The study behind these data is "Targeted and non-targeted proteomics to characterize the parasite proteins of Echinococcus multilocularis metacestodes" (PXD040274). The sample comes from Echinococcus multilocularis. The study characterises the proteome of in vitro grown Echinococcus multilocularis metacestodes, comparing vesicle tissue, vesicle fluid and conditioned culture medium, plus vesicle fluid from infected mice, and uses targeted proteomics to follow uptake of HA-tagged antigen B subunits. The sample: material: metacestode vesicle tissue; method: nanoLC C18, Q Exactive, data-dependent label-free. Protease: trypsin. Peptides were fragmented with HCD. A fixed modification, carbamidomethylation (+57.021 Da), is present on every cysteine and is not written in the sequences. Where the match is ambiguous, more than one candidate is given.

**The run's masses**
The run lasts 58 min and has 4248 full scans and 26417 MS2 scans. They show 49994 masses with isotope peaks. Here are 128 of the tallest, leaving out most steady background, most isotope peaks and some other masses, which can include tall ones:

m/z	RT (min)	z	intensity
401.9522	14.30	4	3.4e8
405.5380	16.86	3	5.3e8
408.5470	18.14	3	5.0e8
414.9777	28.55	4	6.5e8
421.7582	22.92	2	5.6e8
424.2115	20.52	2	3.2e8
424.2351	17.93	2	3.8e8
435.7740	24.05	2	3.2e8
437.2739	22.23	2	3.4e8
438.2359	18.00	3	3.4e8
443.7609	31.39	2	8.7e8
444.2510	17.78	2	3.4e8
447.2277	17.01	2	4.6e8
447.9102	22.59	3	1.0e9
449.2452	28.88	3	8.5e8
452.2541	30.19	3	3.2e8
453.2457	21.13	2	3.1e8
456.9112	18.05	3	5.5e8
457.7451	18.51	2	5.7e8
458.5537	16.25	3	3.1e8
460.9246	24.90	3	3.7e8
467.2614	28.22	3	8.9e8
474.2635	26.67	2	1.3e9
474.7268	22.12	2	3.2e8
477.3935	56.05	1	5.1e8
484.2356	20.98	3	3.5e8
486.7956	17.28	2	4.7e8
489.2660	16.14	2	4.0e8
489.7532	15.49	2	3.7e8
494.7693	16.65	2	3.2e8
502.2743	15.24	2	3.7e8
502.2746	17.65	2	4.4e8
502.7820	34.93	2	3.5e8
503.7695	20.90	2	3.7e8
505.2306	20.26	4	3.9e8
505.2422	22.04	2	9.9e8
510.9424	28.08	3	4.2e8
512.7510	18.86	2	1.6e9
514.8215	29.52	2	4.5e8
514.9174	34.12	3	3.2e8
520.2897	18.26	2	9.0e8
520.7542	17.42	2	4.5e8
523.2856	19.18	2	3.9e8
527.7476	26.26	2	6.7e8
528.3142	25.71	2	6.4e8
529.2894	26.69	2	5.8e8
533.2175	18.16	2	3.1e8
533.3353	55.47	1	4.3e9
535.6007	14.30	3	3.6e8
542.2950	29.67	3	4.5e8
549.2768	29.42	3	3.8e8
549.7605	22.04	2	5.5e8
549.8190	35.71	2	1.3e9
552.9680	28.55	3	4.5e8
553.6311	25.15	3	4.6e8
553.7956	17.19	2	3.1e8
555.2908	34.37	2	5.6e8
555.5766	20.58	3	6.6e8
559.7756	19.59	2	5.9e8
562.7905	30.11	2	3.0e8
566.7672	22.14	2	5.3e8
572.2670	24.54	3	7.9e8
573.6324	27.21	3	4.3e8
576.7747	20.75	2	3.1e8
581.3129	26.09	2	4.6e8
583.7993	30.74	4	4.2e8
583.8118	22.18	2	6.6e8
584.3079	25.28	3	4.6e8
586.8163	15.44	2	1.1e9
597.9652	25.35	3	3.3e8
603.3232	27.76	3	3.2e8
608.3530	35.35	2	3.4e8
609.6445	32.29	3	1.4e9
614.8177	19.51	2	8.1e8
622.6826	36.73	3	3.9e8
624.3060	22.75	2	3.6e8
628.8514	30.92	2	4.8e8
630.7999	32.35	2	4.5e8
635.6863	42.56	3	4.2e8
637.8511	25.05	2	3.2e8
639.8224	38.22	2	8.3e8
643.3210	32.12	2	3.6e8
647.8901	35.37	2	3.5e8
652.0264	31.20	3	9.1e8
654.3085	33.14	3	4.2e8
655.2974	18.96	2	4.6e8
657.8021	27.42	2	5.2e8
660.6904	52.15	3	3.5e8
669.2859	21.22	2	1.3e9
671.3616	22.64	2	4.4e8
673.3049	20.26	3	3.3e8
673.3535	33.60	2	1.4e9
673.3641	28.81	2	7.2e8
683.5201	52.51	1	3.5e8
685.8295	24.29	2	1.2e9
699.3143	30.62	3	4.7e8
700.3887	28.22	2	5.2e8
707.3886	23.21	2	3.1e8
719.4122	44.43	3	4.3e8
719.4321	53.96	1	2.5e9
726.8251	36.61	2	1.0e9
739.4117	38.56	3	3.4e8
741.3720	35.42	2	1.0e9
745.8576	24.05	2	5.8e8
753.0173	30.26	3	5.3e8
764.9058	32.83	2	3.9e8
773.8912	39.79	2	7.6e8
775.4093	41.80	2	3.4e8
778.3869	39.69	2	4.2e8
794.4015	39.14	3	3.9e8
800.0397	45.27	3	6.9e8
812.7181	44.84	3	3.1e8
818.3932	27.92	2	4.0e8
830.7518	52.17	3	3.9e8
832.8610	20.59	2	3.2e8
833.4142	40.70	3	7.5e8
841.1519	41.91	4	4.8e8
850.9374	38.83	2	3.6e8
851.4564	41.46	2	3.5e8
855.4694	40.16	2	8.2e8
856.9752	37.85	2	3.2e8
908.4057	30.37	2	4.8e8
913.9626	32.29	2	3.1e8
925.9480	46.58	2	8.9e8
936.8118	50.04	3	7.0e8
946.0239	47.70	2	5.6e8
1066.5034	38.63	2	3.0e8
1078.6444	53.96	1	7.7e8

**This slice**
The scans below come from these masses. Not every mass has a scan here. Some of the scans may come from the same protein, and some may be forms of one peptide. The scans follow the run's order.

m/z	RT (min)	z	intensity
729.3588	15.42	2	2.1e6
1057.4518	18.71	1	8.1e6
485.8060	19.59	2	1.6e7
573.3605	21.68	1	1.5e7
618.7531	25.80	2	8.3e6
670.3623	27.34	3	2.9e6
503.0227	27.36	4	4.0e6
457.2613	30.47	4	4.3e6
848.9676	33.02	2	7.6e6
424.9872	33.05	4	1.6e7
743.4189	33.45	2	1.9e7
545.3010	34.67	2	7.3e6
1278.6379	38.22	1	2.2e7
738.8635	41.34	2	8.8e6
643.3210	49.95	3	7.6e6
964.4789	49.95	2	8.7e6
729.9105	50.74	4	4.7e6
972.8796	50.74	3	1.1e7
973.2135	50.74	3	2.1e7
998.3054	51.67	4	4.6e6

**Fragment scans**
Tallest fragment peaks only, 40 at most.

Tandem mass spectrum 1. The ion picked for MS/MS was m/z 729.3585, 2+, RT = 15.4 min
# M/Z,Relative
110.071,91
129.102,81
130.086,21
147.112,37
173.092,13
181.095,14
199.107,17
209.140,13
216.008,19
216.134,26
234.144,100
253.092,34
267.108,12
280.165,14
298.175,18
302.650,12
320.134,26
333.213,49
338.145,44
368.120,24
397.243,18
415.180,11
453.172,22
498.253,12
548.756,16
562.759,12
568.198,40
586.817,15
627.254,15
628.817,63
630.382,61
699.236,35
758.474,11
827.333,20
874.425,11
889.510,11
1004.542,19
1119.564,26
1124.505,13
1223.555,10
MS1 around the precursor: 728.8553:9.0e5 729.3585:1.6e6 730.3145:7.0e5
Ranked matches:
#1 AEHDDMKPTVVSK isolated at M+1: 0.99
Protein: Programmed cell death 6 interacting protein (EmuJ_000997550, A0A068YG08)
Fragment assignments: Imm-H 110.07 | y1-H2O 129.10 | y1-NH3 130.09 | y1 147.11 | a2 173.09 | internal PT-H2O 181.10 | internal PT 199.11 | y2-H2O 216.13 | y2 234.14 | internal HD 253.09 | internal EH 267.11 | internal PTV-H2O 280.17 | internal PTV 298.18 | b3-H2O 320.13 | y3 333.21 | b3 338.15 | internal HDD 368.12 | internal PTVV 397.24 | b4 453.17 | b10²⁺ 562.76 | b5 568.20 | y11²⁺ 628.82 | y6 630.38 | b6 699.24 | y7 758.47 | b7 827.33 | y8 889.51 | y9 1004.54 | y10 1119.56 | b10 1124.51

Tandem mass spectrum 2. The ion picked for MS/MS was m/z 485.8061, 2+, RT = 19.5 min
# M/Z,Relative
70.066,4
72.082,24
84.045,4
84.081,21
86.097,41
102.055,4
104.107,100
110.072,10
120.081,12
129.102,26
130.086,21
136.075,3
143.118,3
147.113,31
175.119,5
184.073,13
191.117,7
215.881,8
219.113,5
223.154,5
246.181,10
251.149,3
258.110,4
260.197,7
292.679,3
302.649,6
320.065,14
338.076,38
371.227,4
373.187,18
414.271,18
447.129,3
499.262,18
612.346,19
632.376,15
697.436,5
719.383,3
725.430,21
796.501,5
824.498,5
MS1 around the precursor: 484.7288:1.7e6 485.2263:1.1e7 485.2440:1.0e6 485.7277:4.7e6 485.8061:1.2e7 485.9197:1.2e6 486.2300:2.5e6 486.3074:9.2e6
Ranked matches:
#1 LRNDILVK: 0.99
Protein: Programmed cell death 6 interacting protein (EmuJ_000997550, A0A068YG08)
Fragment assignments: Imm-V 72.08 | Imm-K-NH3 84.08 | Imm-L/I 86.10 | y1-H2O 129.10 | y1-NH3 130.09 | y1 147.11 | y2 246.18 | b4 499.26 | b5 612.35 | a6 697.44 | b6 725.43 | a7 796.50 | b7 824.50

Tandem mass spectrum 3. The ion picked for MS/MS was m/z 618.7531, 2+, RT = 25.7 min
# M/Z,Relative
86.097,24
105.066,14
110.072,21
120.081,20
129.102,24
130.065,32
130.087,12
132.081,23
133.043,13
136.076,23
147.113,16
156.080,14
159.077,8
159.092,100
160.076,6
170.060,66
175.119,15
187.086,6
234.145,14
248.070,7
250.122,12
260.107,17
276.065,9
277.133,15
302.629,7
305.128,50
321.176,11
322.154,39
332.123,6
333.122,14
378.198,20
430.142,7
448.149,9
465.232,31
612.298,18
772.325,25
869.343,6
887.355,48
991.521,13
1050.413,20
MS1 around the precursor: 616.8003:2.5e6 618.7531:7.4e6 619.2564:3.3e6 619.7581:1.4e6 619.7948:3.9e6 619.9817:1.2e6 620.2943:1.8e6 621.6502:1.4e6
Ranked matches:
#1 WYDCFSGSSK: 0.99
Protein: Programmed cell death 6 interacting protein (EmuJ_000997550, A0A068YG08)
Fragment assignments: Imm-F 120.08 | y1-H2O 129.10 | y1-NH3 130.09 | Imm-C(cam) 133.04 | Imm-Y 136.08 | y1 147.11 | Imm-W 159.09 | y2 234.15 | internal DC-CO 248.07 | internal DC 276.07 | y3 321.18 | a2 322.15 | y4 378.20 | y5 465.23 | y6 612.30 | y7 772.33 | y8-H2O 869.34 | y8 887.36 | y9 1050.41

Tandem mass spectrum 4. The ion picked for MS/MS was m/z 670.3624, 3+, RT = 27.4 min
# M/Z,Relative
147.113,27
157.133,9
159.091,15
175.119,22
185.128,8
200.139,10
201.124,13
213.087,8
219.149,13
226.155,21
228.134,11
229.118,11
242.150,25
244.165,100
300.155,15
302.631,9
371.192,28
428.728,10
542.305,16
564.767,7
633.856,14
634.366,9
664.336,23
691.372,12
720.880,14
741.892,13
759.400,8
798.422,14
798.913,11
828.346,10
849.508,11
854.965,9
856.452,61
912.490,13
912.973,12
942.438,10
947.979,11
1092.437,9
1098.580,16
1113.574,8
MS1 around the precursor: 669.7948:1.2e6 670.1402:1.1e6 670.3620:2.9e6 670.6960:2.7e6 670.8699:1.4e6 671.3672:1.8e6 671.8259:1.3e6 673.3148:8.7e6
Ranked matches:
#1 AKKDNDLIYHEIIPDPK: 0.90
Protein: Programmed cell death 6 interacting protein (EmuJ_000997550, A0A068YG08)
Fragment assignments: y1 147.11 | b2 200.14 | y2-H2O 226.16 | y2 244.17 | b11²⁺ 664.34 | b12²⁺ 720.88

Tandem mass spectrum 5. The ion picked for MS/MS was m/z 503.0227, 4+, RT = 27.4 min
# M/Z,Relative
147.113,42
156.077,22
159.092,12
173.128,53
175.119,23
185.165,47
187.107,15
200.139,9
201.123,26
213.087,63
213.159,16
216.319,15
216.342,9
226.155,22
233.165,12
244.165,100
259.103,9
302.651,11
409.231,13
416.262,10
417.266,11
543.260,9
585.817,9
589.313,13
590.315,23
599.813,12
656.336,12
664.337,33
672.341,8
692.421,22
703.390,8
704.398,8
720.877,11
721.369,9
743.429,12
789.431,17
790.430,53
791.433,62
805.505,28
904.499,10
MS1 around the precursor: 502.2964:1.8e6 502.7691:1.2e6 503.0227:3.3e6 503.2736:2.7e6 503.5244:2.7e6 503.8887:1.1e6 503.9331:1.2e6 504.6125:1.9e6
Same neutral mass as scan 4, in a different charge state and at about the same time. The peaks in common include that scan's b2, b11²⁺, b12²⁺, y1 and y2.
Ranked matches:
#1 AKKDNDLIYHEIIPDPK: 0.90
Protein: Programmed cell death 6 interacting protein (EmuJ_000997550, A0A068YG08)
Fragment assignments: y1 147.11 | b2 200.14 | y2-H2O 226.16 | y2 244.17 | internal IYHE 543.26 | b15³⁺ 589.31 | b10²⁺ 599.81 | b11²⁺ 664.34 | b12²⁺ 720.88

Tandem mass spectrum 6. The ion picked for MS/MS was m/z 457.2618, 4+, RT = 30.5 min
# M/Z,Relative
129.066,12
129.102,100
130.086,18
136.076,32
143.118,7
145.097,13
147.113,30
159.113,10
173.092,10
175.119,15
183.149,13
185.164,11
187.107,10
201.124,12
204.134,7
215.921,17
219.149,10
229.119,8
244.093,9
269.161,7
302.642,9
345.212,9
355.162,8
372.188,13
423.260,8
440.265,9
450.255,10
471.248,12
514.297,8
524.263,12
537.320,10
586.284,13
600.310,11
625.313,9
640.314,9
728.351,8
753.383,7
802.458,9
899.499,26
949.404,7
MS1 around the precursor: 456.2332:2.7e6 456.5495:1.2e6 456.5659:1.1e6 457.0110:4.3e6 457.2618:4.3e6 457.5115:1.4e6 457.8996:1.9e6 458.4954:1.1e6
Ranked matches:
#1 KGADVDLVKPIEHYIK isolated at M+1: 0.99
Protein: Programmed cell death 6 interacting protein (EmuJ_000997550, A0A068YG08)
Fragment assignments: y1-H2O 129.10 | y1-NH3 130.09 | Imm-Y 136.08 | y1 147.11 | internal GAD 244.09 | b4-NH3 355.16 | b4 372.19 | y3 423.26 | y7²⁺ 450.26 | y8²⁺ 514.30 | b6 586.28 | y7 899.50

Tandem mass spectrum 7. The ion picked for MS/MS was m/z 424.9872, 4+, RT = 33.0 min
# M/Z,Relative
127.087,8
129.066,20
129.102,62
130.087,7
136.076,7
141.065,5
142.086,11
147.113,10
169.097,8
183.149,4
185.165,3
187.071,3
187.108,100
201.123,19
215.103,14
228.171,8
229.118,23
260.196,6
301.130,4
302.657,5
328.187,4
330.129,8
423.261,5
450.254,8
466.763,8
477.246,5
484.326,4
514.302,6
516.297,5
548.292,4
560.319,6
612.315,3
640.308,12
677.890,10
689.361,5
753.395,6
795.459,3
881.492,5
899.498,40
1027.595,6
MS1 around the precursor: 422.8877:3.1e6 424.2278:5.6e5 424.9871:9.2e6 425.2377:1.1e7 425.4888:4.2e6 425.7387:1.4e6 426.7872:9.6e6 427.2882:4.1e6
Ranked matches:
#1 GADVDLVKPIEHYIK: 0.99
Protein: Programmed cell death 6 interacting protein (EmuJ_000997550, A0A068YG08)
Fragment assignments: b2 129.07 | y1-H2O 129.10 | y1-NH3 130.09 | Imm-Y 136.08 | y1 147.11 | y2 260.20 | internal VDL 328.19 | internal DVD 330.13 | y3 423.26 | y7²⁺ 450.25 | internal PIEH 477.25 | y8²⁺ 514.30 | y4 560.32 | internal PIEHY 640.31 | y11²⁺ 677.89 | y5 689.36 | internal PIEHYI 753.40 | y7-H2O 881.49 | y7 899.50 | y8 1027.60

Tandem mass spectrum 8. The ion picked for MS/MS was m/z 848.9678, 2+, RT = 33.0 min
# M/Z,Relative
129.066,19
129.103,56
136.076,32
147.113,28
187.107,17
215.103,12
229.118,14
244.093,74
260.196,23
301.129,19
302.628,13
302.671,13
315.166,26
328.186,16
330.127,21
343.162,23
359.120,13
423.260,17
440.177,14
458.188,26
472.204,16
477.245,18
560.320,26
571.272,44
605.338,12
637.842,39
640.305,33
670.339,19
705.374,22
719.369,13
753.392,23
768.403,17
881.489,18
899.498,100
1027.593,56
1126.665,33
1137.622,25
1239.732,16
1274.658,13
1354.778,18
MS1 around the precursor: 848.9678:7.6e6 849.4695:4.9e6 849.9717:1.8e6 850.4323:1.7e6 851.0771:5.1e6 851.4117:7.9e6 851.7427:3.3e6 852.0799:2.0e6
Same neutral mass as scan 7, at another charge and at about the same time. The peaks in common include that scan's b2, y1, y2, y3, y4, y7 and y8.
Ranked matches:
#1 GADVDLVKPIEHYIK: 0.99
Protein: Programmed cell death 6 interacting protein (EmuJ_000997550, A0A068YG08)
Fragment assignments: b2 129.07 | y1-H2O 129.10 | Imm-Y 136.08 | y1 147.11 | internal DV-CO 187.11 | internal DV 215.10 | internal DL 229.12 | b3 244.09 | y2 260.20 | internal HY 301.13 | a4 315.17 | internal VDL 328.19 | internal DVD 330.13 | b4 343.16 | y3 423.26 | b5-H2O 440.18 | b5 458.19 | internal PIEH 477.25 | y4 560.32 | b6 571.27 | b12²⁺ 637.84 | internal PIEHY 640.31 | b7 670.34 | b13²⁺ 719.37 | internal PIEHYI 753.39 | y7-H2O 881.49 | y7 899.50 | y8 1027.59 | y9 1126.67 | b11 1137.62 | y11 1354.78

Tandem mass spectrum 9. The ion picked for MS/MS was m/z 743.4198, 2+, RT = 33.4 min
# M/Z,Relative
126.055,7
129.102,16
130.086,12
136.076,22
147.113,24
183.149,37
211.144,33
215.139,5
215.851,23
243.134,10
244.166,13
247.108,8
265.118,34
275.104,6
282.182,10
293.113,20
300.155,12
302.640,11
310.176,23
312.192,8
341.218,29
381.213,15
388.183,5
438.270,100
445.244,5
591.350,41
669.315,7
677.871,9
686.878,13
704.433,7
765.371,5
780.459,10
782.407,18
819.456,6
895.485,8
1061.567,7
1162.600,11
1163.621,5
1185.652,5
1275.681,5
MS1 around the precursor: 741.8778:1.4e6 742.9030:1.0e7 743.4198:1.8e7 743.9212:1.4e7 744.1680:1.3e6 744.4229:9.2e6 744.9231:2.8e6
Ranked matches:
#1 IPLTNQDIPIAYK: 0.99
Protein: Programmed cell death 6 interacting protein (EmuJ_000997550, A0A068YG08)
Fragment assignments: y1-H2O 129.10 | y1-NH3 130.09 | Imm-Y 136.08 | y1 147.11 | a2 183.15 | b2 211.14 | internal LT 215.14 | internal PIA 282.18 | y2 310.18 | internal PLT 312.19 | y3 381.21 | internal PIAY 445.24 | y5 591.35 | y12-H2O²⁺ 677.87 | y12²⁺ 686.88 | y6 704.43 | b7-NH3 765.37 | b7 782.41 | y7 819.46 | b8 895.49 | y9 1061.57 | y10 1162.60 | y11 1275.68

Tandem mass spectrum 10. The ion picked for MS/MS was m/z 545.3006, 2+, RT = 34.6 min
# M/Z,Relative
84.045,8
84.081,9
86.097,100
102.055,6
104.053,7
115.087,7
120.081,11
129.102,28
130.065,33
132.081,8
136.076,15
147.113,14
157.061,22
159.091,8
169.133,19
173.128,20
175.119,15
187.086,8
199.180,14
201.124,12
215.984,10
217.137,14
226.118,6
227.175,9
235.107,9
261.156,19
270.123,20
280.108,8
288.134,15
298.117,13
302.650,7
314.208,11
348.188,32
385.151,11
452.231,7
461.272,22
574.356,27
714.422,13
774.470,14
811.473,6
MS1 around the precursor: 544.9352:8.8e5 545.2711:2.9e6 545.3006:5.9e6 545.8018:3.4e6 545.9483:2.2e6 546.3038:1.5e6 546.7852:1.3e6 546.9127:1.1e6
Ranked matches:
#1 EWSILLSNK: 0.99
Protein: Programmed cell death 6 interacting protein (EmuJ_000997550, A0A068YG08)
Fragment assignments: Imm-E-H2O 84.05 | Imm-K-NH3 84.08 | Imm-L/I 86.10 | a1 102.06 | y1-H2O 129.10 | y1 147.11 | Imm-W 159.09 | internal SI-CO 173.13 | internal IL-CO 199.18 | internal SI 201.12 | internal IL 227.18 | y2 261.16 | a2 288.13 | b2-H2O 298.12 | internal SIL 314.21 | y3 348.19 | b3-H2O 385.15 | y4 461.27 | y5 574.36 | y7 774.47

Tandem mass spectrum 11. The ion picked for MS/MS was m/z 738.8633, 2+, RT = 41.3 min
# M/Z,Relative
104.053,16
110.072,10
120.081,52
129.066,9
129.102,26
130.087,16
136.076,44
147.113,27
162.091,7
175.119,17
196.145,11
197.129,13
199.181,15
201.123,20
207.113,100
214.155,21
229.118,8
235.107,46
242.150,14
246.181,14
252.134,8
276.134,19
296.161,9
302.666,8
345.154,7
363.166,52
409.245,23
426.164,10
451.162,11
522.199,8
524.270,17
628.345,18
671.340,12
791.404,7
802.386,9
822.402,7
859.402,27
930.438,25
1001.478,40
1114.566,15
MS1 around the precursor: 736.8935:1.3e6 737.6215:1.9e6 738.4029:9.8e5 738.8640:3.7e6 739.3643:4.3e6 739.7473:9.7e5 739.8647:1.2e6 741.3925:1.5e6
Ranked matches:
#1 SFQIAAGMFDYVK: 0.99
Protein: Programmed cell death 6 interacting protein (EmuJ_000997550, A0A068YG08)
Fragment assignments: Imm-M 104.05 | Imm-F 120.08 | internal AG 129.07 | y1-H2O 129.10 | y1-NH3 130.09 | Imm-Y 136.08 | y1 147.11 | a2 207.11 | internal QI-CO 214.16 | b2 235.11 | internal QI 242.15 | y2 246.18 | internal FQ 276.13 | b3-H2O 345.15 | b3 363.17 | y3 409.25 | internal FDY 426.16 | internal GMFD 451.16 | y4 524.27 | y5 671.34 | y6 802.39 | y7 859.40 | y8 930.44 | y9 1001.48 | y10 1114.57

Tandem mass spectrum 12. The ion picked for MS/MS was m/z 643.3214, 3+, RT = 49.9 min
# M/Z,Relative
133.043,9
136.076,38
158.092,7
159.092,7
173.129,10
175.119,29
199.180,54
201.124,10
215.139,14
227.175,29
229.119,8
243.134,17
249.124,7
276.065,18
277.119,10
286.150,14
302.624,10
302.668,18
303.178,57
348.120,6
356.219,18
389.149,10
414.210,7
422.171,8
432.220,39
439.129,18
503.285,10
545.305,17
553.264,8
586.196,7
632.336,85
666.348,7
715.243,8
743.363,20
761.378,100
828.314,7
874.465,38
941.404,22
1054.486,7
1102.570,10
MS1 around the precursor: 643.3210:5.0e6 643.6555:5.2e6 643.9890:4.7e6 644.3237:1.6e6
Ranked matches:
#1 LIEFYCDLLESLEQR: 0.99
Protein: Programmed cell death 6 interacting protein (EmuJ_000997550, A0A068YG08)
Fragment assignments: Imm-C(cam) 133.04 | Imm-Y 136.08 | y1-NH3 158.09 | internal SL-CO 173.13 | y1 175.12 | a2 199.18 | internal SL 201.12 | internal IE-CO 215.14 | b2 227.18 | internal DL 229.12 | internal IE 243.13 | internal EF-CO 249.12 | internal CD 276.07 | internal EF 277.12 | y2-NH3 286.15 | y2 303.18 | b3 356.22 | internal CDL 389.15 | y3-H2O 414.21 | y3 432.22 | internal YCD 439.13 | b4 503.29 | y4 545.31 | internal IEFY 553.26 | internal FYCD 586.20 | y5 632.34 | b5 666.35 | y6-H2O 743.36 | y6 761.38 | y7 874.47 | b7 941.40 | b8 1054.49 | y9 1102.57

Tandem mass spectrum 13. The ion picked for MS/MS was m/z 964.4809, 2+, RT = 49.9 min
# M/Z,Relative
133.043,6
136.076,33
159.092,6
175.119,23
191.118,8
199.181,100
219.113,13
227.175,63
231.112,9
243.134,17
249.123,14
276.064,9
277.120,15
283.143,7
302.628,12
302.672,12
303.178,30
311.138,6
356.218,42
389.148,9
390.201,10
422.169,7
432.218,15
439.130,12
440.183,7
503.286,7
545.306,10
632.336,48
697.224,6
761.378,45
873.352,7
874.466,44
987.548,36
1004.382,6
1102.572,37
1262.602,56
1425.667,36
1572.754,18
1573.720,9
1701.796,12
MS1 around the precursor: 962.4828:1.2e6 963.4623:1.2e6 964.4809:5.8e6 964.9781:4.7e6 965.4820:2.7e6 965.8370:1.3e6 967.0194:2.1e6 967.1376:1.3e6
Same neutral mass as scan 12, in a different charge state and at about the same time. Shared peaks include that scan's y1, y2, y3, y4, y5, y6, y7 and y9.
Ranked matches:
#1 LIEFYCDLLESLEQR: 0.99
Protein: Programmed cell death 6 interacting protein (EmuJ_000997550, A0A068YG08)
Fragment assignments: Imm-C(cam) 133.04 | Imm-Y 136.08 | y1 175.12 | a2 199.18 | b2 227.18 | internal IE 243.13 | internal EF-CO 249.12 | internal CD 276.06 | internal EF 277.12 | internal FY-CO 283.14 | y2 303.18 | internal FY 311.14 | b3 356.22 | internal CDL 389.15 | internal IEF 390.20 | internal EFY-H2O 422.17 | y3 432.22 | internal YCD 439.13 | internal EFY 440.18 | b4 503.29 | y4 545.31 | y5 632.34 | y6 761.38 | y7 874.47 | y8 987.55 | y9 1102.57 | y10 1262.60 | y11 1425.67 | y13 1701.80

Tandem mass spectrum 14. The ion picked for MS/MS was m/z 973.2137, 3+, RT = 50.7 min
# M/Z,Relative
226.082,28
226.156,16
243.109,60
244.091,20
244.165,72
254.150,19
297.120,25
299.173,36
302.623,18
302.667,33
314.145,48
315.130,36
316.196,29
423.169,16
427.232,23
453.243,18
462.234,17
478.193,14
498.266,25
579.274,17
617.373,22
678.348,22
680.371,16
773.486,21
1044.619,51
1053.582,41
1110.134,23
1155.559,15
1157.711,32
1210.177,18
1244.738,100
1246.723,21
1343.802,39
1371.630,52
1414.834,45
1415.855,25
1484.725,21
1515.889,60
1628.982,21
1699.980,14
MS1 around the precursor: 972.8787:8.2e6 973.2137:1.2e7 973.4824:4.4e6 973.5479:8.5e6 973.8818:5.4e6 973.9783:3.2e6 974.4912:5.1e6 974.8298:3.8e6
Ranked matches:
#1 LANQASLLYNEALTAVSLASLRPYLPK isolated at M+1: 0.99
Protein: Programmed cell death 6 interacting protein (EmuJ_000997550, A0A068YG08)
Fragment assignments: internal NE-H2O 226.08 | y2-H2O 226.16 | internal NQ 243.11 | internal NE 244.09 | y2 244.17 | internal NEA-H2O 297.12 | b3 299.17 | internal ANQ 314.15 | internal NEA 315.13 | b4 427.23 | internal YNEA 478.19 | b5 498.27 | y5 617.37 | b7-H2O 680.37 | y9 1044.62 | y19²⁺ 1053.58 | y20²⁺ 1110.13 | y10 1157.71 | y22²⁺ 1210.18 | y11 1244.74 | y12 1343.80 | y13 1414.83 | y14 1515.89 | y15 1628.98 | y16 1699.98

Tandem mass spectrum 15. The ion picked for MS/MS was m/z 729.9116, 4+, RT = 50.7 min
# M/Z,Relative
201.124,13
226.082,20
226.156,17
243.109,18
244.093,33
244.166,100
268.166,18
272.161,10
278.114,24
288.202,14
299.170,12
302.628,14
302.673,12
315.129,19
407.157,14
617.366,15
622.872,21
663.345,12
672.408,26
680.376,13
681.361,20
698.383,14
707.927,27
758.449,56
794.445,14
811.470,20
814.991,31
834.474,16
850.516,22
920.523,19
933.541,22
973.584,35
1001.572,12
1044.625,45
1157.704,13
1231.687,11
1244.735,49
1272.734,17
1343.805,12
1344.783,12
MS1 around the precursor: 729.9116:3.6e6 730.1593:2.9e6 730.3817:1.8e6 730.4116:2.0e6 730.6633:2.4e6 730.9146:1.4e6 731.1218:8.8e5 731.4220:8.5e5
Ranked matches:
#1 LANQASLLYNEALTAVSLASLRPYLPK: 0.99
Protein: Programmed cell death 6 interacting protein (EmuJ_000997550, A0A068YG08)
Fragment assignments: internal SL 201.12 | internal NE-H2O 226.08 | y2-H2O 226.16 | internal NQ 243.11 | internal NE 244.09 | y2 244.17 | internal ASL 272.16 | internal YN 278.11 | b3 299.17 | internal NEA 315.13 | internal YNE 407.16 | y5 617.37 | y11²⁺ 622.87 | y12²⁺ 672.41 | b7-H2O 680.38 | b7-NH3 681.36 | b7 698.38 | y13²⁺ 707.93 | y14²⁺ 758.45 | b8-NH3 794.45 | b8 811.47 | y15²⁺ 814.99 | y16²⁺ 850.52 | y8 973.58 | y9 1044.63 | y10 1157.70 | y11 1244.74 | y12 1343.81

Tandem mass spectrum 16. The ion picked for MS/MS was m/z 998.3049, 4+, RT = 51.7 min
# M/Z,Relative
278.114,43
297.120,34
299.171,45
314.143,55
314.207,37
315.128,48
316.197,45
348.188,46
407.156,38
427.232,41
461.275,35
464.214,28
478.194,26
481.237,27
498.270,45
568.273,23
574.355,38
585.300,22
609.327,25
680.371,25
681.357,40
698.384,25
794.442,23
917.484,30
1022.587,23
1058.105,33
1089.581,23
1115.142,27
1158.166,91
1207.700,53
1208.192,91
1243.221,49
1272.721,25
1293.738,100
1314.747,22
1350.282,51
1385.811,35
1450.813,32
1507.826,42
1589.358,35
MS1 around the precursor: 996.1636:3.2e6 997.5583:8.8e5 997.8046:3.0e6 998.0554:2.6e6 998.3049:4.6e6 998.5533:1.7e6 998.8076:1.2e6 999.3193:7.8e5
Ranked matches:
#1 LANQASLLYNEALTAVSLASLRPYLPKEWSILLSNK isolated at M+3: 0.55
#2 LANQASLLYN(+0.98)EALTAVSLASLRPYLPKEWSILLSNK isolated at M+2: 0.40
The 1 Da shift has two readings: isotope or deamidation.
Protein: Programmed cell death 6 interacting protein (EmuJ_000997550, A0A068YG08)
Fragment assignments, assuming the first: internal YN 278.11 | b3 299.17 | internal SLL 314.21 | y3 348.19 | internal YNE 407.16 | b4 427.23 | y4 461.28 | internal YNEA 478.19 | b5-NH3 481.24 | b5 498.27 | b6-NH3 568.27 | y5 574.36 | b6 585.30 | b7-H2O 680.37 | b7-NH3 681.36 | b7 698.38 | b8-NH3 794.44 | y17²⁺ 1022.59 | y18²⁺ 1058.11 | y9 1089.58 | y20²⁺ 1158.17 | y21²⁺ 1207.70 | y21²⁺ M+1 1208.19 | y22²⁺ 1243.22 | y23²⁺ 1293.74 | y11 1314.75 | y24²⁺ 1350.28 | y25²⁺ 1385.81

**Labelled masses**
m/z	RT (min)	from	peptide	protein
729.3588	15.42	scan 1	AEHDDMKPTVVSK isolated at M+1	Programmed cell death 6 interacting protein (A0A068YG08)
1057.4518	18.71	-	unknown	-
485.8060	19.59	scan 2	LRNDILVK	Programmed cell death 6 interacting protein (A0A068YG08)
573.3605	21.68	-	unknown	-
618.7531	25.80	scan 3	WYDCFSGSSK	Programmed cell death 6 interacting protein (A0A068YG08)
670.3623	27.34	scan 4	AKKDNDLIYHEIIPDPK	Programmed cell death 6 interacting protein (A0A068YG08)
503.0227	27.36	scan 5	AKKDNDLIYHEIIPDPK	Programmed cell death 6 interacting protein (A0A068YG08)
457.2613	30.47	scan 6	KGADVDLVKPIEHYIK isolated at M+1	Programmed cell death 6 interacting protein (A0A068YG08)
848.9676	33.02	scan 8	GADVDLVKPIEHYIK	Programmed cell death 6 interacting protein (A0A068YG08)
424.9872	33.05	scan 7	GADVDLVKPIEHYIK	Programmed cell death 6 interacting protein (A0A068YG08)
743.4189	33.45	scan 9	IPLTNQDIPIAYK	Programmed cell death 6 interacting protein (A0A068YG08)
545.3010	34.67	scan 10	EWSILLSNK	Programmed cell death 6 interacting protein (A0A068YG08)
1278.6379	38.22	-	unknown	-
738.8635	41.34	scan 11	SFQIAAGMFDYVK	Programmed cell death 6 interacting protein (A0A068YG08)
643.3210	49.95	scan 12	LIEFYCDLLESLEQR	Programmed cell death 6 interacting protein (A0A068YG08)
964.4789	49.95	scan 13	LIEFYCDLLESLEQR	Programmed cell death 6 interacting protein (A0A068YG08)
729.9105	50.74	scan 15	LANQASLLYNEALTAVSLASLRPYLPK	Programmed cell death 6 interacting protein (A0A068YG08)
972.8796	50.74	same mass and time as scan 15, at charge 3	LANQASLLYNEALTAVSLASLRPYLPK	Programmed cell death 6 interacting protein (A0A068YG08)
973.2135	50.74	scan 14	LANQASLLYNEALTAVSLASLRPYLPK isolated at M+1	Programmed cell death 6 interacting protein (A0A068YG08)
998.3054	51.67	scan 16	LANQASLLYNEALTAVSLASLRPYLPKEWSILLSNK isolated at M+3 (uncertain)	Programmed cell death 6 interacting protein (A0A068YG08)

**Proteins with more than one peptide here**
- Scans 1, 2, 3, 4, 5, 6, 7, 8, 9, 10, 11, 12, 13, 14, 15 and 16: 12 peptides of Programmed cell death 6 interacting protein (EmuJ_000997550, A0A068YG08). These scans cover residues 10-25, 46-53, 64-101, 148-160, 199-247 and 306-322 of its 813 residues.